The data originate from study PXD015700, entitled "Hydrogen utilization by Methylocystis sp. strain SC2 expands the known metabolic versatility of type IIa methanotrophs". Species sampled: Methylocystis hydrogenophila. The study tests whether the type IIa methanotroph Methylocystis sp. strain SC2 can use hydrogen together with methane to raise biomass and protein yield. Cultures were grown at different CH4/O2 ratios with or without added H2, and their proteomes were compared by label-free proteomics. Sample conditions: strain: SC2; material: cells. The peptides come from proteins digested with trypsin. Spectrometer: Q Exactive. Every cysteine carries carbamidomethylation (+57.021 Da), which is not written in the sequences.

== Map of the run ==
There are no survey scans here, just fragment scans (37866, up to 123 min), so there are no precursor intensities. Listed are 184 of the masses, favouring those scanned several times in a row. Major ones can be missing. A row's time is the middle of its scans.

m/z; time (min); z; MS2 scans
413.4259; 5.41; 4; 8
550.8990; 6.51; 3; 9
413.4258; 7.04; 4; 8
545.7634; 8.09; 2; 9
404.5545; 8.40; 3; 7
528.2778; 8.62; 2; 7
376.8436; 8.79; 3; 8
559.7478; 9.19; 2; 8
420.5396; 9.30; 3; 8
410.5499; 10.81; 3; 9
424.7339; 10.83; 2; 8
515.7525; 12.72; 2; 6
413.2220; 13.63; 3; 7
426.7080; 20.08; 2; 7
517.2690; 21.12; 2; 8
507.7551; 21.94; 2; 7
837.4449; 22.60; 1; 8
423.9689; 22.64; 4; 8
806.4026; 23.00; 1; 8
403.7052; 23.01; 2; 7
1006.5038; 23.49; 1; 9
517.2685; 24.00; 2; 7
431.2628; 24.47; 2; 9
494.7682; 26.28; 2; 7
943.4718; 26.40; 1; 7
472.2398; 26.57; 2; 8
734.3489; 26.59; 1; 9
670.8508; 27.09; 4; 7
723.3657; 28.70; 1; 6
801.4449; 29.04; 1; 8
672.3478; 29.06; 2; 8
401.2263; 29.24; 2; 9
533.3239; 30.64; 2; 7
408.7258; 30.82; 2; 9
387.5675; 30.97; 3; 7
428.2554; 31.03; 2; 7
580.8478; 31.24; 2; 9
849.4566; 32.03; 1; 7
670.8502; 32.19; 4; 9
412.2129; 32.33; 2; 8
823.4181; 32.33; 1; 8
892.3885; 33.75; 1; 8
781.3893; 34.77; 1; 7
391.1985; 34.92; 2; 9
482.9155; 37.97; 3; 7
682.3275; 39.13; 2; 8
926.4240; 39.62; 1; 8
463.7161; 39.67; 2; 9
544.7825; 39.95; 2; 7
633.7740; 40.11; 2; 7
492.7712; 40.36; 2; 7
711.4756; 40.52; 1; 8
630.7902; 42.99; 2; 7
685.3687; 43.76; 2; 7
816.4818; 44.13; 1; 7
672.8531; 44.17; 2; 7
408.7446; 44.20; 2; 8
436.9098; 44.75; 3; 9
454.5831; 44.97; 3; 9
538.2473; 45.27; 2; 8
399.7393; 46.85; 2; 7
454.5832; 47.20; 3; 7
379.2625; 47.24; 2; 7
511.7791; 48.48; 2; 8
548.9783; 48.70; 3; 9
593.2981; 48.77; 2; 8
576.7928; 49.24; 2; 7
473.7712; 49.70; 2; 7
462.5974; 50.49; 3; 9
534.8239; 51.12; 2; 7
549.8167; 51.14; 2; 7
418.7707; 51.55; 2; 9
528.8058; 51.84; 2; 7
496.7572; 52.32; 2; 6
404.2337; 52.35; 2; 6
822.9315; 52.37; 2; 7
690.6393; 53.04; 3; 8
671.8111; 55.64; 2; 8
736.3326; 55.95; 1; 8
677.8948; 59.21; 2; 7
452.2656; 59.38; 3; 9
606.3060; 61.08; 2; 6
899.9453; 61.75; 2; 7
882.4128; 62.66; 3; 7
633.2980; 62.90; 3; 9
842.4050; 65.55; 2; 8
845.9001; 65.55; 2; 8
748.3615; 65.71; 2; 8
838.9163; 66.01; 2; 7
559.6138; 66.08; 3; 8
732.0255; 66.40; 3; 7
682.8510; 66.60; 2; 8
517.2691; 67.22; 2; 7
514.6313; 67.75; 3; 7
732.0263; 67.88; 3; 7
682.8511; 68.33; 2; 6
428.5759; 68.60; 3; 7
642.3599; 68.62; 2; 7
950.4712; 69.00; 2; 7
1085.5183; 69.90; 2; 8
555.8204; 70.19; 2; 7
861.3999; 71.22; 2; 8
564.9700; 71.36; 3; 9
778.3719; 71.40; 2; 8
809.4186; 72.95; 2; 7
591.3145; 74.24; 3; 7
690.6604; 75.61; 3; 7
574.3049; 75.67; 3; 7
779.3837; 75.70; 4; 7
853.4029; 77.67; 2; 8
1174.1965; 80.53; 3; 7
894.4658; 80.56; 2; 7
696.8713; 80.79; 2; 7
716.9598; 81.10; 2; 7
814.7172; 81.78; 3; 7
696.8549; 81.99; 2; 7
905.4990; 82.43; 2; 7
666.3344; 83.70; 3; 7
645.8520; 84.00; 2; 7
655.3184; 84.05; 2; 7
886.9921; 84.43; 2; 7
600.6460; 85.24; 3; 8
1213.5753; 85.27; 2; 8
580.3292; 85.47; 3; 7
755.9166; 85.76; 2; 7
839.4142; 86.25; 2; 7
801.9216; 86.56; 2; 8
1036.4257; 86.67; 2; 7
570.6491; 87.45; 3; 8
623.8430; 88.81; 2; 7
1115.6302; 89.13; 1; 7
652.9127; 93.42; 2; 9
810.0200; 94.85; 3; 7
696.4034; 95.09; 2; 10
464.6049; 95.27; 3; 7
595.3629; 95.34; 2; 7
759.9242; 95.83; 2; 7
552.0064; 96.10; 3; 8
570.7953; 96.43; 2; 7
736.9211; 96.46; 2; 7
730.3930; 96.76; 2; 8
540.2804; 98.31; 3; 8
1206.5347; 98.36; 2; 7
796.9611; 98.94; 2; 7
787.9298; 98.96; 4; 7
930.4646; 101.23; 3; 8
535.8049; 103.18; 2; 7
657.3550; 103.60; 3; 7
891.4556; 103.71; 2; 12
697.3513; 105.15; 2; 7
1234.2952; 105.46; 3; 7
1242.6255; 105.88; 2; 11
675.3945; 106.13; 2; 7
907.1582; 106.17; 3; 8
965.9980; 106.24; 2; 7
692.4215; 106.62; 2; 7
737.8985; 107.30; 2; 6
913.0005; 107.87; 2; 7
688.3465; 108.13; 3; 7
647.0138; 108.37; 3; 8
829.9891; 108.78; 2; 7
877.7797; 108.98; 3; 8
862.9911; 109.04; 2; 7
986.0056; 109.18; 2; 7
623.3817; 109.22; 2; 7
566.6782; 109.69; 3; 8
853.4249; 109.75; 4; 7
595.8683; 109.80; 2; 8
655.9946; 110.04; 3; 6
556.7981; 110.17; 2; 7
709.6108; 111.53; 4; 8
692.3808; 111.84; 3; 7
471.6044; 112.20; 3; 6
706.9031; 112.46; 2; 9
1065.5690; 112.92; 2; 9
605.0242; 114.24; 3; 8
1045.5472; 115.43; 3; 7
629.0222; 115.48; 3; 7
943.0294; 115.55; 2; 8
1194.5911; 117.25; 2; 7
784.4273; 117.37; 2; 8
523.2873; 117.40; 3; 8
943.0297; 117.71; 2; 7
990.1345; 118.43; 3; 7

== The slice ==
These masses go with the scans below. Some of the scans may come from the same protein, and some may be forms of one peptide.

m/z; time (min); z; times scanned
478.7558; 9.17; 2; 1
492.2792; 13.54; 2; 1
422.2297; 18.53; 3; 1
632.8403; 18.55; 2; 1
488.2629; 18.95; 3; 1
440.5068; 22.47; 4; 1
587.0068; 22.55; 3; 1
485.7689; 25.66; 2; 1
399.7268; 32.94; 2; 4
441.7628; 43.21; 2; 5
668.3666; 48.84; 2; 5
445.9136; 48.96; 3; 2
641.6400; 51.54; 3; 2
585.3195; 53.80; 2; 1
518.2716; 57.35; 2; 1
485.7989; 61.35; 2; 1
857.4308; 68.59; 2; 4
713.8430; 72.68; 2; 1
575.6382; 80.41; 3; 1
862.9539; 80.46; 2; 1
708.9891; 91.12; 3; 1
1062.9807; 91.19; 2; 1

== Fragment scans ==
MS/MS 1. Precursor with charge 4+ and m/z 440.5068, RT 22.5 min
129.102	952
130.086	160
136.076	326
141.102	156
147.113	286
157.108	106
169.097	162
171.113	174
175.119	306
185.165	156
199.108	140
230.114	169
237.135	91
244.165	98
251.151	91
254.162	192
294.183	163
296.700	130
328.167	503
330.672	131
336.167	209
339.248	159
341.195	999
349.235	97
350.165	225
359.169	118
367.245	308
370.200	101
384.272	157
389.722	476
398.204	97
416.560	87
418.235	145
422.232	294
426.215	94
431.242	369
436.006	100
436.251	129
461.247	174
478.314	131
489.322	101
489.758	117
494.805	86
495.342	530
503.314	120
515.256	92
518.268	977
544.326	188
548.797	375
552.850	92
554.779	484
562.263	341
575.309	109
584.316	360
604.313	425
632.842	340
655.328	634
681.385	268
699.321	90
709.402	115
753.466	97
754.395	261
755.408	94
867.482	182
Proposed sequence: RPLKPATQLVHGGTQR
Confidence: very high, 99%
Competing matches: none close
From: O-succinylhomoserine sulfhydrylase (metZ, A0ABX6EG06, Methylocystis rosea)
Marked peaks: 141.102 internal PA-CO; 157.108 y1-H2O; 169.097 internal PA; 175.119 y1; 230.114 internal TQ; 237.135 b2-NH3; 254.162 b2; 296.700 b5²⁺; 328.167 y6²⁺; 339.248 a3; 349.235 b3-H2O; 367.245 b3; 398.204 internal PATQ; 422.232 y12³⁺; 436.006 precursor-H2O⁴⁺; 436.251 precursor-NH3⁴⁺; 461.247 y4; 478.314 b4-NH3; 489.758 y9-NH3²⁺; 494.805 b9-NH3²⁺; 495.342 b4; 503.314 b9²⁺; 518.268 y5; 548.797 y10²⁺; 552.850 b10²⁺; 575.309 y11-H2O²⁺; 584.316 y11²⁺; 632.842 y12²⁺; 655.328 y6; 754.395 y7; 867.482 y8

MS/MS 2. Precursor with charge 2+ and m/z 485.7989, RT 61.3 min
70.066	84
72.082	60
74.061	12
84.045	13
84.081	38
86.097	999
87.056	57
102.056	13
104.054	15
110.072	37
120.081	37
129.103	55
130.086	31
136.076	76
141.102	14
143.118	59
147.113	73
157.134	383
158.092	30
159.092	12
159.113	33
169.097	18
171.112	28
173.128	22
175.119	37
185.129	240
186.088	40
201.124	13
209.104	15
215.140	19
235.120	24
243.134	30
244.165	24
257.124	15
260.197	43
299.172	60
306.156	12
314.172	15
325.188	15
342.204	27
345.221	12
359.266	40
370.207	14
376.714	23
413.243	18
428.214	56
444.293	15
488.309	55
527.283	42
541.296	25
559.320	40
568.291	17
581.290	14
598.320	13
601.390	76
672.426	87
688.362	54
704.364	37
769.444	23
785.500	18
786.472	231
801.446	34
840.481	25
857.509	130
Proposed sequence: no peptide assigned

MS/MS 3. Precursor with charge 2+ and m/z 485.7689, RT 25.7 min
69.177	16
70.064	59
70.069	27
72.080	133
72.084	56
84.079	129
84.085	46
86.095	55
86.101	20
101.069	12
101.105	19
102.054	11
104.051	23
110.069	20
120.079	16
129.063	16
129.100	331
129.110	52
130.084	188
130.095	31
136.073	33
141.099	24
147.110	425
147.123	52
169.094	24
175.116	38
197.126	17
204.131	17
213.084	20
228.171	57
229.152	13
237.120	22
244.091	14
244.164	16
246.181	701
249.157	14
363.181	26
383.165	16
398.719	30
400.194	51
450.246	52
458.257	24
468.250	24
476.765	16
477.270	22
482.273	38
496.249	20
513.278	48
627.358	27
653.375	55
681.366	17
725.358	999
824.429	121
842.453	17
Proposed sequence: AGDRLPDVK
Confidence: very high, 99%
Competing matches: none close
From: Glutathione-dependent peroxiredoxin (F7D13_09935, A0ABX6EJY1, Methylocystis rosea)
Marked peaks: 70.064 imm. P; 72.080 imm. V; 84.079 imm. K-NH3; 86.095 imm. L/I; 101.069 a2; 101.105 imm. K; 129.063 b2; 130.084 y1-NH3; 147.110 y1; 228.171 y2-H2O; 229.152 y2-NH3; 244.091 b3; 246.181 y2; 363.181 b7²⁺; 383.165 b4-NH3; 400.194 b4; 450.246 y8²⁺; 458.257 y4; 476.765 precursor-H2O²⁺; 482.273 internal DRLP; 496.249 b5-NH3; 513.278 b5; 725.358 b7; 824.429 b8

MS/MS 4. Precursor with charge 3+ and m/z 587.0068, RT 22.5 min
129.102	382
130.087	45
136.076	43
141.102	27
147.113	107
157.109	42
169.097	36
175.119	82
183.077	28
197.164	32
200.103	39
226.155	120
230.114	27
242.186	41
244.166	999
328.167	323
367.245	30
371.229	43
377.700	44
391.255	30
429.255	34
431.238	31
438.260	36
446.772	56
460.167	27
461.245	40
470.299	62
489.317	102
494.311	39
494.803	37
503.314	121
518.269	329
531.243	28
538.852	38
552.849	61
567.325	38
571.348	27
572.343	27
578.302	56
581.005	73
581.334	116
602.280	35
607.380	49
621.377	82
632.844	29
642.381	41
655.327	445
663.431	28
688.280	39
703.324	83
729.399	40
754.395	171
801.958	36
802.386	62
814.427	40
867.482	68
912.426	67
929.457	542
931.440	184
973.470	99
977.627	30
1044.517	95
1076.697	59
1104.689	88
Same neutral mass as scan 1, at another charge and at about the same time. Shared peaks include scan 1's y1, y4, y5, y6, y6²⁺, y7, y8 and y12²⁺.
Proposed sequence: RPLKPATQLVHGGTQR
Confidence: very high, 99%
Competing matches: none close
From: O-succinylhomoserine sulfhydrylase (metZ, A0ABX6EG06, Methylocystis rosea)
Marked peaks: 157.109 y1-H2O; 175.119 y1; 328.167 y6²⁺; 367.245 b3; 377.700 y7²⁺; 438.260 b8-NH3²⁺; 446.772 b8²⁺; 461.245 y4; 494.311 b9-H2O²⁺; 494.803 b9-NH3²⁺; 503.314 b9²⁺; 518.269 y5; 552.849 b10²⁺; 581.005 precursor-H2O³⁺; 581.334 precursor-NH3³⁺; 621.377 b11²⁺; 632.844 y12²⁺; 655.327 y6; 663.431 b6; 754.395 y7; 801.958 y15²⁺; 867.482 y8; 1076.697 a10; 1104.689 b10

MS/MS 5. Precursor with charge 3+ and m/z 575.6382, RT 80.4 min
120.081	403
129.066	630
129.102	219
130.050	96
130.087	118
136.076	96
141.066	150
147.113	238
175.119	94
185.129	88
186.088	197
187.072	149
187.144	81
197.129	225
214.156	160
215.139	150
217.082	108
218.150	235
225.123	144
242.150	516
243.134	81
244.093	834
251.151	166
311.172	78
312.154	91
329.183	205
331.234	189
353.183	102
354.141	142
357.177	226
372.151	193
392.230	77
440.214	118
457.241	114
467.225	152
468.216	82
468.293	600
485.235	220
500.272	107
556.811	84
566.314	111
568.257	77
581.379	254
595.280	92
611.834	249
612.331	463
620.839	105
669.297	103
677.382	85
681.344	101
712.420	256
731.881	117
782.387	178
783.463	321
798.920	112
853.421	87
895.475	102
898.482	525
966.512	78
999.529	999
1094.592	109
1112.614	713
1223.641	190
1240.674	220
Proposed sequence: GAGGEIQLTDAMIHLAK
Confidence: very high, 99%
Competing matches: none close
From: UTP--glucose-1-phosphate uridylyltransferase (galU, A0ABX6EMT8, Methylocystis rosea)
Marked peaks: 129.066 b2; 129.102 y1-H2O; 130.087 y1-NH3; 147.113 y1; 185.129 internal LA; 186.088 b3; 187.072 internal GE; 187.144 internal LT-CO; 197.129 internal LT-H2O; 214.156 internal IQ-CO; 215.139 internal LT; 217.082 internal TD; 218.150 y2; 225.123 internal EI-H2O; 242.150 internal IQ; 243.134 internal EI; 244.093 internal GGE; 251.151 internal IH; 331.234 y3; 354.141 b5-H2O; 357.177 internal GGEI; 372.151 b5; 392.230 y7²⁺; 457.241 a6; 467.225 b6-H2O; 468.293 y4; 485.235 b6; 500.272 y9²⁺; 556.811 y10²⁺; 581.379 y5; 595.280 b7-H2O; 611.834 y11-H2O²⁺; 612.331 y11-NH3²⁺; 620.839 y11²⁺; 677.382 y12²⁺; 712.420 y6; 783.463 y7; 798.920 y15²⁺; 898.482 y8; 999.529 y9; 1112.614 y10; 1223.641 y11-NH3; 1240.674 y11

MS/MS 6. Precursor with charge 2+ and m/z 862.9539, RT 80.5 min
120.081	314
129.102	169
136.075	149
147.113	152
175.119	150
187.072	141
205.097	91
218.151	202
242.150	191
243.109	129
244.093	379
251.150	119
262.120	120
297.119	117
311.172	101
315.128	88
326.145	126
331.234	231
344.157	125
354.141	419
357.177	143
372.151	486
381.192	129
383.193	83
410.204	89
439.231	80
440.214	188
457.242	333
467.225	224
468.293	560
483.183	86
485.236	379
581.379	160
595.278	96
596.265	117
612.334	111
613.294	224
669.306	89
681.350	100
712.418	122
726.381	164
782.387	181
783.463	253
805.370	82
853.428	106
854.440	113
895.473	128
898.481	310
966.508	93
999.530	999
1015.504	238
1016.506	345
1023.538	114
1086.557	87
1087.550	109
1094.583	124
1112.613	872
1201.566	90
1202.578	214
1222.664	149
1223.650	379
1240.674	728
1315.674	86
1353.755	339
Same neutral mass as scan 5, in a different charge state and at about the same time. Shared peaks include that scan's y4, y5, y6, y7, y8, y9, y10 and y11.
Proposed sequence: GAGGEIQLTDAMIHLAK
Confidence: very high, 99%
Competing matches: none close
From: UTP--glucose-1-phosphate uridylyltransferase (galU, A0ABX6EMT8, Methylocystis rosea)
Marked peaks: 129.102 y1-H2O; 147.113 y1; 187.072 internal GE; 218.151 y2; 242.150 internal IQ; 243.109 b4; 244.093 internal GGE; 251.150 internal IH; 315.128 internal AGGE; 331.234 y3; 344.157 a5; 354.141 b5-H2O; 357.177 internal GGEI; 372.151 b5; 457.242 a6; 467.225 b6-H2O; 468.293 y4; 485.236 b6; 581.379 y5; 595.278 b7-H2O; 596.265 b7-NH3; 613.294 b7; 712.418 y6; 726.381 b8; 783.463 y7; 854.440 precursor-NH3²⁺; 898.481 y8; 999.530 y9; 1112.613 y10; 1222.664 y11-H2O; 1223.650 y11-NH3; 1240.674 y11; 1353.755 y12

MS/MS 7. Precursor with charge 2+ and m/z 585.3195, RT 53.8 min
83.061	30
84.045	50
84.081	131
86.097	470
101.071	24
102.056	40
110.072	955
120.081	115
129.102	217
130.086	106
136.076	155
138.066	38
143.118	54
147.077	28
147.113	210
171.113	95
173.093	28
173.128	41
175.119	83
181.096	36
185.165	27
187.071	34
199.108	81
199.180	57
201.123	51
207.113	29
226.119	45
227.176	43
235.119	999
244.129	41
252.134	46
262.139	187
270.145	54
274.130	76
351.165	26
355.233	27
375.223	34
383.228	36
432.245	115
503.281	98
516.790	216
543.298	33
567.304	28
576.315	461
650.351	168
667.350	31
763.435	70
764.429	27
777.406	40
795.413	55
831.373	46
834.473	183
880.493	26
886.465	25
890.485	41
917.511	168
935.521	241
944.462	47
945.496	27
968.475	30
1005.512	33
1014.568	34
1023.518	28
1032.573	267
Proposed sequence: HPTAIFAGLDK
Confidence: very high, 99%
Competing matches: none close
From: DUF2155 domain-containing protein (F7D13_02980, A0ABX6EGJ6, Methylocystis rosea)
Marked peaks: 84.081 imm. K-NH3; 86.097 imm. L/I; 110.072 imm. H; 120.081 imm. F; 129.102 y1-H2O; 130.086 y1-NH3; 143.118 internal GL-CO; 147.113 y1; 171.113 internal GL; 173.093 internal TA; 181.096 internal PT-H2O; 199.108 internal PT; 235.119 b2; 244.129 y2-H2O; 252.134 internal PTA-H2O; 262.139 y2; 270.145 internal PTA; 375.223 y3; 383.228 internal PTAI; 432.245 y4; 503.281 y5; 516.790 y10²⁺; 576.315 precursor-H2O²⁺; 650.351 y6; 667.350 b6; 763.435 y7; 777.406 b8-H2O; 795.413 b8; 834.473 y8; 890.485 b9-H2O; 917.511 y9-H2O; 935.521 y9; 1005.512 b10-H2O; 1014.568 y10-H2O; 1023.518 b10; 1032.573 y10

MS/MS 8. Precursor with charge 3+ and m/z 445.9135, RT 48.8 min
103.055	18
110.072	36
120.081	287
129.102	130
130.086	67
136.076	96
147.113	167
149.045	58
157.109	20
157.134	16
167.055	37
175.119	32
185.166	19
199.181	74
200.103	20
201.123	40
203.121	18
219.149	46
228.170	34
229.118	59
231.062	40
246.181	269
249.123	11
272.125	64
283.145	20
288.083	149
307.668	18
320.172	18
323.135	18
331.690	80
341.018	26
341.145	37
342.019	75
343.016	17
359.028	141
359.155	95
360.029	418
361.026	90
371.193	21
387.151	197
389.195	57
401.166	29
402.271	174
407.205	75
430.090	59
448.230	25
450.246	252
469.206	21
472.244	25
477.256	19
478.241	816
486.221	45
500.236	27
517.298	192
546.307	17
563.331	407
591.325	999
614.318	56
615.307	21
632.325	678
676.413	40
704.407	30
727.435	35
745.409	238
Proposed sequence: RYSALIDDGVVK
Confidence: very high, 99%
Competing matches: none close
From: Glutathione-dependent peroxiredoxin (F7D13_09935, A0ABX6EJY1, Methylocystis rosea)
Marked peaks: 129.102 y1-H2O; 130.086 y1-NH3; 136.076 imm. Y; 147.113 y1; 201.123 internal ID-CO; 228.170 y2-H2O; 229.118 internal ID; 231.062 internal DD; 246.181 y2; 272.125 internal DGV; 288.083 internal DDG; 320.172 b2; 371.193 internal DGVV; 387.151 internal DDGV; 389.195 b3-H2O; 401.166 internal IDDG; 402.271 y4; 407.205 b3; 450.246 a4; 478.241 b4; 517.298 y5; 563.331 a5; 591.325 b5; 614.318 y6-H2O; 632.325 y6; 676.413 a6; 704.407 b6; 745.409 y7

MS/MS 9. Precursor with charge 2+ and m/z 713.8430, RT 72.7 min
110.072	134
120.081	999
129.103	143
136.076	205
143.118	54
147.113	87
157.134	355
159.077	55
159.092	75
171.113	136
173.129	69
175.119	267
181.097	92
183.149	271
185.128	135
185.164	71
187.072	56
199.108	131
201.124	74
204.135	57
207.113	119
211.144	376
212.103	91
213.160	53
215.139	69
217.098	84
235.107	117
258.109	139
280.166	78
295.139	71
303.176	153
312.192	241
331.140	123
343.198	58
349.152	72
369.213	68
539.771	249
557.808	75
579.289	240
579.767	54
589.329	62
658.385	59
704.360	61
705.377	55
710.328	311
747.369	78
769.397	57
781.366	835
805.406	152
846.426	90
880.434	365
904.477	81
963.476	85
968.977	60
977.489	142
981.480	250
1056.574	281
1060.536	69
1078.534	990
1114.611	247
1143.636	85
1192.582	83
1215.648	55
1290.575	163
Proposed sequence: FSNPTVAMFEQR
Confidence: very high, 99%
Competing matches: none close
From: O-succinylhomoserine sulfhydrylase (metZ, A0ABX6EG06, Methylocystis rosea)
Marked peaks: 120.081 imm. F; 143.118 internal VA-CO; 171.113 internal VA; 173.129 internal TV-CO; 175.119 y1; 181.097 internal PT-H2O; 199.108 internal PT; 201.124 internal TV; 207.113 a2; 212.103 internal NP; 217.098 b2-H2O; 235.107 b2; 258.109 internal EQ; 303.176 y2; 331.140 b3-H2O; 349.152 b3; 369.213 internal PTVA; 539.771 y9²⁺; 579.289 y4; 710.328 y5; 781.366 y6; 880.434 y7; 963.476 y8-H2O; 981.480 y8; 1078.534 y9; 1192.582 y10

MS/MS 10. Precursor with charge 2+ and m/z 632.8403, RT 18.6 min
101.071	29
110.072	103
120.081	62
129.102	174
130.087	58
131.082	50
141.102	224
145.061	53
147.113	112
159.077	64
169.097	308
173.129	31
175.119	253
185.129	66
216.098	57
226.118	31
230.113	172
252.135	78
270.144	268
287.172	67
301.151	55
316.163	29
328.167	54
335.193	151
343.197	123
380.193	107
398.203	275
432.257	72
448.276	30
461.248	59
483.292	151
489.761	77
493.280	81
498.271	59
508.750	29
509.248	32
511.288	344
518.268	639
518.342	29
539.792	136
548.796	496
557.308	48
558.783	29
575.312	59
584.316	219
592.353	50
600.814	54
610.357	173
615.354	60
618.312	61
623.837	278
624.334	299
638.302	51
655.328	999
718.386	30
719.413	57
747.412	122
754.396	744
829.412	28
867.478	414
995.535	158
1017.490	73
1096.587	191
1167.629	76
Compared with scan 1, this peptide measures about 494.33 Da lighter. Shared peaks include that scan's y4, y5, y6, y6²⁺, y7, y8, y10²⁺ and y11²⁺.
Proposed sequence: PATQLVHGGTQR
Confidence: very high, 99%
Competing matches: none close
From: O-succinylhomoserine sulfhydrylase (metZ, A0ABX6EG06, Methylocystis rosea)
Marked peaks: 101.071 imm. Q; 110.072 imm. H; 131.082 internal GT-CO; 141.102 a2; 159.077 internal GT; 169.097 b2; 175.119 y1; 216.098 internal GGT; 230.113 internal TQ; 252.135 b3-H2O; 270.144 b3; 301.151 internal ATQ; 328.167 y6²⁺; 343.197 internal TQL; 380.193 b4-H2O; 398.203 b4; 461.248 y4; 483.292 a5; 489.761 y9-NH3²⁺; 493.280 b5-H2O; 498.271 y9²⁺; 511.288 b5; 518.268 y5; 539.792 y10-H2O²⁺; 548.796 y10²⁺; 575.312 y11-H2O²⁺; 584.316 y11²⁺; 610.357 b6; 623.837 precursor-H2O²⁺; 624.334 precursor-NH3²⁺; 638.302 y6-NH3; 655.328 y6; 747.412 b7; 754.396 y7; 867.478 y8; 995.535 y9; 1096.587 y10; 1167.629 y11

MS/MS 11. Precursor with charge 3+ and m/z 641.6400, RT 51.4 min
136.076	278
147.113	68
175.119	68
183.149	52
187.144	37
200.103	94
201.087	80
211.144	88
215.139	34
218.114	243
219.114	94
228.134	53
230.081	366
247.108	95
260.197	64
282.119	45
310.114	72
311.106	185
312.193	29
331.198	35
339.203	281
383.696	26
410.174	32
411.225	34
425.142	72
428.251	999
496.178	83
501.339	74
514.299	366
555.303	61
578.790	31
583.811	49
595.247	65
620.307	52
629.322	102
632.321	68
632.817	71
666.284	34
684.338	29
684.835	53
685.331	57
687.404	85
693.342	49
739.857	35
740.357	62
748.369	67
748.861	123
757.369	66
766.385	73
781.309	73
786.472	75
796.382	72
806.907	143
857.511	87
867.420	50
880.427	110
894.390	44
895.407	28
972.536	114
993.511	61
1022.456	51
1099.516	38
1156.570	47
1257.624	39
Proposed sequence: YM(ox)VQQTYLNHDPIER
Confidence: very high, 99%
Competing matches: none close
From: Uncharacterized protein (EHO51_09580, A0A3G8M6Z5, Methylocystis rosea)
Marked peaks: 136.076 imm. Y; 175.119 y1; 247.108 b2-CH4SO; 311.106 b2; 383.696 y6²⁺; 410.174 b3; 514.299 y4; 578.790 y9²⁺; 620.307 y10-H2O²⁺; 629.322 y5; 666.284 b5; 684.338 y11-H2O²⁺; 684.835 y11-NH3²⁺; 685.331 y11-NH3²⁺ isotope; 693.342 y11²⁺; 748.369 y6-H2O; 748.861 y12-NH3²⁺; 757.369 y12²⁺; 766.385 y6; 806.907 y13²⁺; 880.427 y7; 993.511 y8; 1156.570 y9; 1257.624 y10

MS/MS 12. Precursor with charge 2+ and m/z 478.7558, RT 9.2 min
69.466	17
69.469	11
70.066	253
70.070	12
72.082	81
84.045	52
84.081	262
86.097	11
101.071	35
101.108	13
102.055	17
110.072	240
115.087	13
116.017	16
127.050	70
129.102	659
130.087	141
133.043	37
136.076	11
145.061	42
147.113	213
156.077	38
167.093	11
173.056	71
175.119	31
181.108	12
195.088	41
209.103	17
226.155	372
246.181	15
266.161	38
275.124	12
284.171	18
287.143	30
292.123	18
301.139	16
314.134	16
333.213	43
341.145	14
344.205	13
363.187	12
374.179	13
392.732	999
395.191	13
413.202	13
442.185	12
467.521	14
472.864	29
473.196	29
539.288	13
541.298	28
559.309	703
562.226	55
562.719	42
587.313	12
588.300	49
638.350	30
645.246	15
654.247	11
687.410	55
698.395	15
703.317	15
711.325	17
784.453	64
Proposed sequence: GDPKPESVK
Confidence: very high, 99%
Competing matches: none close
From: DUF2155 domain-containing protein (F7D13_02980, A0ABX6EGJ6, Methylocystis rosea)
Marked peaks: 70.066 imm. P; 72.082 imm. V; 84.045 imm. E-H2O; 84.081 imm. K-NH3; 101.108 imm. K; 102.055 imm. E; 129.102 y1-H2O; 130.087 y1-NH3; 145.061 a2; 147.113 y1; 173.056 b2; 226.155 internal PK; 246.181 y2; 314.134 internal PES; 333.213 y3; 344.205 y6²⁺; 392.732 y7²⁺; 413.202 internal PESV; 541.298 y5-H2O; 559.309 y5; 638.350 internal PKPESV; 687.410 y6; 711.325 b7; 784.453 y7

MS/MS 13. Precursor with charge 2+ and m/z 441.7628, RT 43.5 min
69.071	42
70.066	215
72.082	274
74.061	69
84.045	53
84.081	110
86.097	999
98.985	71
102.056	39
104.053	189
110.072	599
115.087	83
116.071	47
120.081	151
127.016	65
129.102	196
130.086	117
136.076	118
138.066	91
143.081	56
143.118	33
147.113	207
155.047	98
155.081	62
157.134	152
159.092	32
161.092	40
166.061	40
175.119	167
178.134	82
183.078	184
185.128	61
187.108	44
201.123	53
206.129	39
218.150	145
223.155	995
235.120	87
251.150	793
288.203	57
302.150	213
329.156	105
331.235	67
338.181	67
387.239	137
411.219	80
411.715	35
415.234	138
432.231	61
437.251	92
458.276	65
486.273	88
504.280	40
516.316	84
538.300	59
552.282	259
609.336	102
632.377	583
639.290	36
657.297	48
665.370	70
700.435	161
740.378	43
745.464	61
Proposed sequence: HLPGFIAK
Confidence: very high, 99%
Competing matches: none close
From: Glutathione-dependent peroxiredoxin (F7D13_09935, A0ABX6EJY1, Methylocystis rosea)
Marked peaks: 70.066 imm. P; 84.081 imm. K-NH3; 86.097 imm. L/I; 110.072 imm. H; 120.081 imm. F; 129.102 y1-H2O; 130.086 y1-NH3; 147.113 y1; 155.081 internal PG; 157.134 internal IA-CO; 185.128 internal IA; 201.123 y2-NH3; 218.150 y2; 223.155 a2; 251.150 b2; 302.150 internal PGF; 331.235 y3; 415.234 internal LPGF; 486.273 internal PGFIA; 632.377 y6; 745.464 y7

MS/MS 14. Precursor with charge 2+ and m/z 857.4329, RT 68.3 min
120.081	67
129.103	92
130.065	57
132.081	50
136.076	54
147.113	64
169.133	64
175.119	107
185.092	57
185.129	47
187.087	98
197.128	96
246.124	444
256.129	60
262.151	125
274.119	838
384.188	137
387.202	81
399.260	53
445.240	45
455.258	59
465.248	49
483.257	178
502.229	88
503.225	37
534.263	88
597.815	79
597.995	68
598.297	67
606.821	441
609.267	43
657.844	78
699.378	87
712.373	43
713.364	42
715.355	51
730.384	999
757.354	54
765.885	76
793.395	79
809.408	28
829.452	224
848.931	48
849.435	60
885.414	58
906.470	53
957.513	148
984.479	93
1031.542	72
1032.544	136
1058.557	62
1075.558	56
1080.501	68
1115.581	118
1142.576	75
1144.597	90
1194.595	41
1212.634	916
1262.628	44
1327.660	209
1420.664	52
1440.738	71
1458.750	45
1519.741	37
Proposed sequence: SWLDPGTQVPVGSTNR
Confidence: very high, 99%
Competing matches: none close
From: Uncharacterized protein (EHO51_09580, A0A3G8M6Z5, Methylocystis rosea)
Marked peaks: 169.133 internal VP-CO; 175.119 y1; 197.128 internal VP; 246.124 a2; 256.129 internal PGT; 274.119 b2; 384.188 internal PGTQ; 387.202 b3; 483.257 internal PGTQV; 502.229 b4; 534.263 y5; 597.815 y12-H2O²⁺; 606.821 y12²⁺; 712.373 y7-H2O; 713.364 y7-NH3; 730.384 y7; 757.354 b7; 829.452 y8; 885.414 b8; 957.513 y9; 984.479 b9; 1058.557 y10; 1115.581 y11; 1212.634 y12; 1327.660 y13; 1440.738 y14

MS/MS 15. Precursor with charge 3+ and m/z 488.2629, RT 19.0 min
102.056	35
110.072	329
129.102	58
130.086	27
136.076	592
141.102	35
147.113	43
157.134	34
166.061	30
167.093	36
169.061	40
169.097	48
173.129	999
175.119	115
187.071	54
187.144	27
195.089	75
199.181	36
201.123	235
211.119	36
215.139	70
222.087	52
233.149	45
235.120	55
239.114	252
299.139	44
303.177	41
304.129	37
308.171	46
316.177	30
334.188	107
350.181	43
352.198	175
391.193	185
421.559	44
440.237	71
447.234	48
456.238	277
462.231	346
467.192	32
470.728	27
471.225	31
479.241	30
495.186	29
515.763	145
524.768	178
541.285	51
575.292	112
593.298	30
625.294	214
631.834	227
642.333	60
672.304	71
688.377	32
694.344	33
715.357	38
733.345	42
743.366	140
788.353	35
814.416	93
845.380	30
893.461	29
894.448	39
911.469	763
Proposed sequence: SLITHPATTTHQR
Confidence: very high, 99%
Competing matches: none close
From: O-succinylhomoserine sulfhydrylase (metZ, A0ABX6EG06, Methylocystis rosea)
Marked peaks: 110.072 imm. H; 141.102 internal PA-CO; 169.097 internal PA; 173.129 a2; 175.119 y1; 187.144 internal IT-CO; 201.123 b2; 211.119 internal TH-CO; 215.139 internal IT; 235.120 internal HP; 239.114 internal TH; 303.177 y2; 334.188 internal ITH-H2O; 352.198 internal ITH; 421.559 y11³⁺; 440.237 y3; 447.234 y8-H2O²⁺; 456.238 y8²⁺; 515.763 y9-H2O²⁺; 524.768 y9²⁺; 541.285 y4; 575.292 y10²⁺; 631.834 y11²⁺; 642.333 y5; 688.377 y12²⁺; 814.416 y7; 893.461 y8-H2O; 894.448 y8-NH3; 911.469 y8

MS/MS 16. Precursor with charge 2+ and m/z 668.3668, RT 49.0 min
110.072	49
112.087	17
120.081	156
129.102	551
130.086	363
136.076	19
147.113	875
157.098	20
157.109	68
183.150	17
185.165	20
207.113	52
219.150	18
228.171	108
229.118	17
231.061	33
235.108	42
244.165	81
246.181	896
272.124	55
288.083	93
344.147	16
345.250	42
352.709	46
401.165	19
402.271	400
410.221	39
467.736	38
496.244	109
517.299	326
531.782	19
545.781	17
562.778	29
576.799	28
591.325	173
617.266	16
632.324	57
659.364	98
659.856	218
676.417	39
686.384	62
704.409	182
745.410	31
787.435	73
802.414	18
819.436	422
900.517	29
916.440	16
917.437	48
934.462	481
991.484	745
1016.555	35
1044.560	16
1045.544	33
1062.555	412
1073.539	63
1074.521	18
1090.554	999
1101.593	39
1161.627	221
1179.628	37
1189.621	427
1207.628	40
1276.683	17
The same neutral mass as scan 8, at another charge and at about the same time. Shared peaks include that scan's b5, b6, y1, y2, y4, y5, y6 and y7.
Proposed sequence: RYSALIDDGVVK
Confidence: very high, 99%
Competing matches: none close
From: Glutathione-dependent peroxiredoxin (F7D13_09935, A0ABX6EJY1, Methylocystis rosea)
Marked peaks: 112.087 imm. R-NH3; 129.102 y1-H2O; 130.086 y1-NH3; 136.076 imm. Y; 147.113 y1; 157.098 internal GV; 228.171 y2-H2O; 229.118 internal ID; 231.061 internal DD; 246.181 y2; 272.124 internal DGV; 288.083 internal DDG; 344.147 internal IDD; 345.250 y3; 352.709 b6²⁺; 401.165 internal IDDG; 402.271 y4; 410.221 b7²⁺; 467.736 b8²⁺; 496.244 b9²⁺; 517.299 y5; 545.781 b10²⁺; 591.325 b5; 632.324 y6; 659.364 precursor-H2O²⁺; 659.856 precursor-NH3²⁺; 676.417 a6; 704.409 b6; 745.410 y7; 802.414 b7-NH3; 819.436 b7; 917.437 b8-NH3; 934.462 b8; 991.484 b9; 1016.555 y10; 1062.555 a10; 1090.554 b10; 1161.627 a11; 1179.628 y11; 1189.621 b11

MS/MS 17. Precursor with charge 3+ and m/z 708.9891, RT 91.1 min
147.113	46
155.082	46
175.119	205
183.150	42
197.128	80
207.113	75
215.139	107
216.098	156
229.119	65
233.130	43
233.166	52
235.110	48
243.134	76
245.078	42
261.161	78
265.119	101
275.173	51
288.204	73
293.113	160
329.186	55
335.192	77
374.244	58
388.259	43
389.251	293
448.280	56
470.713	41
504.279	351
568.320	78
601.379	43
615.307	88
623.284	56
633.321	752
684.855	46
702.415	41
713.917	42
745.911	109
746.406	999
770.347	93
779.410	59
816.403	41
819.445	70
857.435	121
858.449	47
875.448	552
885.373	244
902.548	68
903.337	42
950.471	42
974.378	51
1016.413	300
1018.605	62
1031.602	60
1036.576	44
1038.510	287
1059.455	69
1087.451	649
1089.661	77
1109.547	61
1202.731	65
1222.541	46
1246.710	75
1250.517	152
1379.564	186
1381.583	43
Proposed sequence: GAIEDHFDMAYELEDTLR
Confidence: very high, 99%
Competing matches: none close
From: UTP--glucose-1-phosphate uridylyltransferase (galU, A0ABX6EMT8, Methylocystis rosea)
Marked peaks: 175.119 y1; 197.128 internal TL-H2O; 207.113 internal AY-CO; 215.139 internal TL; 235.110 internal AY; 243.134 internal IE; 245.078 internal ED; 265.119 internal YE-CO; 288.204 y2; 293.113 internal YE; 389.251 y3; 504.279 y4; 615.307 y5-H2O; 623.284 b6; 633.321 y5; 746.406 y6; 770.347 b7; 857.435 y7-H2O; 875.448 y7; 885.373 b8; 1016.413 b9; 1038.510 y8; 1059.455 a10; 1087.451 b10; 1109.547 y9; 1250.517 b11; 1379.564 b12

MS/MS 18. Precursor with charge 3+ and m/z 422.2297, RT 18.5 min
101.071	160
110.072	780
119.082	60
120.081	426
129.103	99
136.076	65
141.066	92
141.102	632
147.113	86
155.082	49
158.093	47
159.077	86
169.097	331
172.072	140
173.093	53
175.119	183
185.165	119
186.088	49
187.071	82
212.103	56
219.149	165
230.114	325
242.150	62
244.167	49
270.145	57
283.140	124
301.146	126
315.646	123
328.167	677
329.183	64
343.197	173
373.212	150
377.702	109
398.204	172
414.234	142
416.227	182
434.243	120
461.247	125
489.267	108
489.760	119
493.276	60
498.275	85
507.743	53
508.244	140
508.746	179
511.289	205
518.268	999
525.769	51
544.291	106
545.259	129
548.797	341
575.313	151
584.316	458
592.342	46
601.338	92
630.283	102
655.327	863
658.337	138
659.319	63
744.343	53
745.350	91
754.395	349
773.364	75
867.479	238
Same neutral mass as scan 10, in a different charge state and at about the same time. Recurring here: that scan's y5, y6, y6²⁺, y7, y8, y9²⁺, y10²⁺ and y11²⁺.
Proposed sequence: PATQLVHGGTQR
Confidence: very high, 99%
Competing matches: none close
From: O-succinylhomoserine sulfhydrylase (metZ, A0ABX6EG06, Methylocystis rosea)
Marked peaks: 101.071 imm. Q; 110.072 imm. H; 141.066 internal GT-H2O; 141.102 a2; 155.082 internal AT-H2O; 158.093 y1-NH3; 159.077 internal GT; 169.097 b2; 173.093 internal AT; 175.119 y1; 212.103 internal TQ-H2O; 230.114 internal TQ; 242.150 a3; 270.145 b3; 328.167 y6²⁺; 343.197 internal TQL; 377.702 y7²⁺; 398.204 b4; 414.234 internal ATQL; 416.227 precursor-H2O³⁺; 434.243 y8²⁺; 461.247 y4; 489.267 y9-H2O²⁺; 489.760 y9-NH3²⁺; 493.276 b5-H2O; 498.275 y9²⁺; 511.289 b5; 518.268 y5; 548.797 y10²⁺; 575.313 y11-H2O²⁺; 584.316 y11²⁺; 592.342 b6-H2O; 655.327 y6; 754.395 y7; 867.479 y8

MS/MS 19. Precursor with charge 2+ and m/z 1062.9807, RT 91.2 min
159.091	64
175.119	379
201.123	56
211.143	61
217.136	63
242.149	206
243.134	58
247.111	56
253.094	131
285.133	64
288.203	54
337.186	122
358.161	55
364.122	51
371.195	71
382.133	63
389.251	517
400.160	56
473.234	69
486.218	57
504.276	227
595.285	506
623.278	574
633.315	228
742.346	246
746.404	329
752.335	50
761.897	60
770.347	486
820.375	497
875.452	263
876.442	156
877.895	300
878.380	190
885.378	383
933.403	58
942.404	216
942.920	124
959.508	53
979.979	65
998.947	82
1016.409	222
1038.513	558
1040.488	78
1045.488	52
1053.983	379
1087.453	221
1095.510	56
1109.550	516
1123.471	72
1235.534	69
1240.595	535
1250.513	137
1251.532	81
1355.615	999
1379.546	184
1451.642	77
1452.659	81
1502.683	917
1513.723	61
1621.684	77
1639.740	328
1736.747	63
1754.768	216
Same neutral mass as scan 17, at another charge and at about the same time. Shared peaks include scan 17's y2, y3, y4, y5, y6, y7, y8 and y9.
Proposed sequence: GAIEDHFDMAYELEDTLR
Confidence: very high, 99%
Competing matches: none close
From: UTP--glucose-1-phosphate uridylyltransferase (galU, A0ABX6EMT8, Methylocystis rosea)
Marked peaks: 175.119 y1; 242.149 b3; 243.134 internal IE; 253.094 internal DH; 285.133 internal HF; 288.203 y2; 358.161 internal IED; 364.122 internal EDH-H2O; 371.195 b4; 382.133 internal EDH; 389.251 y3; 400.160 internal DHF; 486.218 b5; 504.276 y4; 595.285 a6; 623.278 b6; 633.315 y5; 742.346 a7; 746.404 y6; 752.335 b7-H2O; 770.347 b7; 820.375 y13²⁺; 875.452 y7; 877.895 y14²⁺; 885.378 b8; 933.403 y15-H2O²⁺; 942.404 y15²⁺; 998.947 y16²⁺; 1016.409 b9; 1038.513 y8; 1053.983 precursor-H2O²⁺; 1087.453 b10; 1109.550 y9; 1240.595 y10; 1250.513 b11; 1355.615 y11; 1379.546 b12; 1502.683 y12; 1621.684 b14; 1639.740 y13; 1736.747 y14-H2O; 1754.768 y14

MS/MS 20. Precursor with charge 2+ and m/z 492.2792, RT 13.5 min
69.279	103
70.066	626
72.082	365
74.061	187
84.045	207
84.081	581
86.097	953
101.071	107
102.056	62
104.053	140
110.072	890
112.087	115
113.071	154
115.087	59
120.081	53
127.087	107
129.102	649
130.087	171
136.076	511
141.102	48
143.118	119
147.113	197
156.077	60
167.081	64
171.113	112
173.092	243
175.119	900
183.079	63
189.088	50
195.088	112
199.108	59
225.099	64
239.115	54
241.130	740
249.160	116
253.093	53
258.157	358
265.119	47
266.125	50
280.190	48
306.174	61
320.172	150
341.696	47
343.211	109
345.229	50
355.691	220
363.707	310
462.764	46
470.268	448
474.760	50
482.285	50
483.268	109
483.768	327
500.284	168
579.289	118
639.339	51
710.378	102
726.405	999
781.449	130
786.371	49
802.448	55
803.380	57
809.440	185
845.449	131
Proposed sequence: TRPFHAVR
Confidence: high, 95%
Competing matches: none close
From: UTP--glucose-1-phosphate uridylyltransferase (galU, A0ABX6EMT8, Methylocystis rosea)
Marked peaks: 70.066 imm. P; 72.082 imm. V; 74.061 a1; 110.072 imm. H; 112.087 imm. R-NH3; 120.081 imm. F; 143.118 internal AV-CO; 171.113 internal AV; 175.119 y1; 241.130 b2-NH3; 258.157 b2; 320.172 b5²⁺; 345.229 y3; 355.691 b6²⁺; 363.707 y6²⁺; 482.285 y4; 483.768 precursor-NH3²⁺; 639.339 b5; 710.378 b6; 726.405 y6; 781.449 a7; 809.440 b7

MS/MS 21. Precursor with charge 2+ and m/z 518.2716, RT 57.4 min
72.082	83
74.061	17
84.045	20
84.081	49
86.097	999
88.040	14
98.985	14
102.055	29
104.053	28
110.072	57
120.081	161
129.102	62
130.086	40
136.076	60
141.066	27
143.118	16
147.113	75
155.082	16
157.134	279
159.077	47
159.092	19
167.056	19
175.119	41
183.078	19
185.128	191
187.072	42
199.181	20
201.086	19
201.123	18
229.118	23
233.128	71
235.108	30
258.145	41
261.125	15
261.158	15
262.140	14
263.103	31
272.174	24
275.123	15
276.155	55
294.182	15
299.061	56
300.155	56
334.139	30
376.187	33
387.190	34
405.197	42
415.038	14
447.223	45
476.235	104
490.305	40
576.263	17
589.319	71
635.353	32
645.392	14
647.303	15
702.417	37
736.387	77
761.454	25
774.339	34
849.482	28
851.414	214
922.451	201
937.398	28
Proposed sequence: IADFLAEEK
Confidence: very high, 99%
Competing matches: none close
From: O-succinylhomoserine sulfhydrylase (metZ, A0ABX6EG06, Methylocystis rosea)
Marked peaks: 84.045 imm. E-H2O; 84.081 imm. K-NH3; 86.097 imm. L/I; 88.040 imm. D; 102.055 imm. E; 120.081 imm. F; 129.102 y1-H2O; 130.086 y1-NH3; 147.113 y1; 157.134 a2; 159.077 internal AD-CO; 183.078 internal AE-H2O; 185.128 b2; 187.072 internal AD; 201.086 internal AE; 235.108 internal DF-CO; 258.145 y2-H2O; 261.158 internal FL; 263.103 internal DF; 276.155 y2; 300.155 b3; 334.139 internal ADF; 376.187 internal DFL; 387.190 y3-H2O; 405.197 y3; 447.223 b4; 476.235 y4; 589.319 y5; 736.387 y6; 851.414 y7; 922.451 y8

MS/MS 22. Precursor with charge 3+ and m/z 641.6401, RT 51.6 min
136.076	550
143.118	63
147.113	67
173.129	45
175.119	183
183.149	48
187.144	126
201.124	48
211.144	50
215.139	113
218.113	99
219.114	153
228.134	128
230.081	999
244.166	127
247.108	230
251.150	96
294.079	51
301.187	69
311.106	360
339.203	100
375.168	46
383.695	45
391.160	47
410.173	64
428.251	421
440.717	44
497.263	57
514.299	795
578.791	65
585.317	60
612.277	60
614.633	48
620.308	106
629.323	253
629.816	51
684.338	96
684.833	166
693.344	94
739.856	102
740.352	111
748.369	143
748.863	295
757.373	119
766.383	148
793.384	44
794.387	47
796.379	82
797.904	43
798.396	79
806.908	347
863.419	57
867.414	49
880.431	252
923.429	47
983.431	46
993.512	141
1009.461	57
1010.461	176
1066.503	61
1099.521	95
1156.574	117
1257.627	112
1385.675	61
The same precursor as scan 11 and at about the same time. Shared peaks include that scan's y7, y8, y9, y9²⁺, y10, y11²⁺, y12²⁺ and y13²⁺.
Proposed sequence: YM(ox)VQQTYLNHDPIER
Confidence: very high, 99%
Competing matches: none close
From: Uncharacterized protein (EHO51_09580, A0A3G8M6Z5, Methylocystis rosea)
Marked peaks: 136.076 imm. Y; 175.119 y1; 183.149 internal PI-CO; 211.144 internal PI; 228.134 internal VQ; 247.108 b2-CH4SO; 311.106 b2; 375.168 internal M(ox)VQ; 383.695 y6²⁺; 410.173 b3; 440.717 y7²⁺; 497.263 y8²⁺; 514.299 y4; 578.791 y9²⁺; 620.308 y10-H2O²⁺; 629.323 y5; 684.338 y11-H2O²⁺; 684.833 y11-NH3²⁺; 693.344 y11²⁺; 748.369 y6-H2O; 748.863 y12-NH3²⁺; 757.373 y12²⁺; 766.383 y6; 797.904 y13-H2O²⁺; 798.396 y13-NH3²⁺; 806.908 y13²⁺; 880.431 y7; 993.512 y8; 1156.574 y9; 1257.627 y10; 1385.675 y11

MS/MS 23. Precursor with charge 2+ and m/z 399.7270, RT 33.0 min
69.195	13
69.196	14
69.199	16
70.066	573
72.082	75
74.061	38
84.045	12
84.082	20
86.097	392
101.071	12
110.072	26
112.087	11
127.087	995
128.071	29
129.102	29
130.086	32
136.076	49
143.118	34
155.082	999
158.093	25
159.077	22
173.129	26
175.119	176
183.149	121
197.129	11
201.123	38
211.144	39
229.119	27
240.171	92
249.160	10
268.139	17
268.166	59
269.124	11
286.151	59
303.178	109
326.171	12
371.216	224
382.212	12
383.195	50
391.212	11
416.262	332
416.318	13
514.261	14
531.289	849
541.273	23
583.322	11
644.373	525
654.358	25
Proposed sequence: GPIDIQR
Confidence: very high, 99%
Competing matches: none close
From: Uncharacterized protein (EHO51_09580, A0A3G8M6Z5, Methylocystis rosea)
Marked peaks: 70.066 imm. P; 84.045 imm. Q-NH3; 86.097 imm. L/I; 101.071 imm. Q; 112.087 imm. R-NH3; 127.087 a2; 155.082 b2; 158.093 y1-NH3; 175.119 y1; 183.149 internal PI-CO; 201.123 internal ID-CO; 211.144 internal PI; 229.119 internal ID; 240.171 a3; 268.166 b3; 286.151 y2-NH3; 303.178 y2; 326.171 internal PID; 371.216 y6²⁺; 383.195 b4; 391.212 precursor-NH3²⁺; 416.262 y3; 514.261 y4-NH3; 531.289 y4; 644.373 y5

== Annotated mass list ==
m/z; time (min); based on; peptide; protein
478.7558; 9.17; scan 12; GDPKPESVK; DUF2155 domain-containing protein (A0ABX6EGJ6)
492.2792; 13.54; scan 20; TRPFHAVR; galU
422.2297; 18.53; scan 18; PATQLVHGGTQR; metZ
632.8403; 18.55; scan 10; PATQLVHGGTQR; metZ
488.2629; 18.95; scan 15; SLITHPATTTHQR; metZ
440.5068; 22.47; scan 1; RPLKPATQLVHGGTQR; metZ
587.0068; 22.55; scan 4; RPLKPATQLVHGGTQR; metZ
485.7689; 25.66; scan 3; AGDRLPDVK; Glutathione-dependent peroxiredoxin (A0ABX6EJY1)
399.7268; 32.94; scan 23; GPIDIQR; Uncharacterized protein (A0A3G8M6Z5)
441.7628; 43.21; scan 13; HLPGFIAK; Glutathione-dependent peroxiredoxin (A0ABX6EJY1)
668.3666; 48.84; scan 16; RYSALIDDGVVK; Glutathione-dependent peroxiredoxin (A0ABX6EJY1)
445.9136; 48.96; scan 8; RYSALIDDGVVK; Glutathione-dependent peroxiredoxin (A0ABX6EJY1)
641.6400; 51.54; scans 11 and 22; YM(ox)VQQTYLNHDPIER; Uncharacterized protein (A0A3G8M6Z5)
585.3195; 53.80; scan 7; HPTAIFAGLDK; DUF2155 domain-containing protein (A0ABX6EGJ6)
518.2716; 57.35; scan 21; IADFLAEEK; metZ
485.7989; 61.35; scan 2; unknown; -
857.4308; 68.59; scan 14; SWLDPGTQVPVGSTNR; Uncharacterized protein (A0A3G8M6Z5)
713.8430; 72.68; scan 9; FSNPTVAMFEQR; metZ
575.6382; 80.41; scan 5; GAGGEIQLTDAMIHLAK; galU
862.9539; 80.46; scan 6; GAGGEIQLTDAMIHLAK; galU
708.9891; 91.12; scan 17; GAIEDHFDMAYELEDTLR; galU
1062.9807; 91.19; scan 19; GAIEDHFDMAYELEDTLR; galU

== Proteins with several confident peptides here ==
- Scans 1, 4, 9, 10, 15, 18 and 21: 5 peptides of O-succinylhomoserine sulfhydrylase (metZ, A0ABX6EG06, Methylocystis rosea). These scans cover residues 9-24, 64-75, 277-285 and 347-359 of its 401 residues.
- Scans 3, 8, 13 and 16: 3 peptides of Glutathione-dependent peroxiredoxin (F7D13_09935, A0ABX6EJY1, Methylocystis rosea). These scans cover residues 5-13, 53-60 and 127-138 of its 161 residues.
- Scans 5, 6, 17, 19 and 20: 3 peptides of UTP--glucose-1-phosphate uridylyltransferase (galU, A0ABX6EMT8, Methylocystis rosea). These scans cover residues 63-80 and 229-253 of its 294 residues.
- Scans 7 and 12: 2 peptides of DUF2155 domain-containing protein (F7D13_02980, A0ABX6EGJ6, Methylocystis rosea). These scans cover residues 29-39 and 95-103 of its 251 residues.
- Scans 11, 14, 22 and 23: 3 peptides of Uncharacterized protein (EHO51_09580, A0A3G8M6Z5, Methylocystis rosea). These scans cover residues 40-46 and 48-78 of its 112 residues.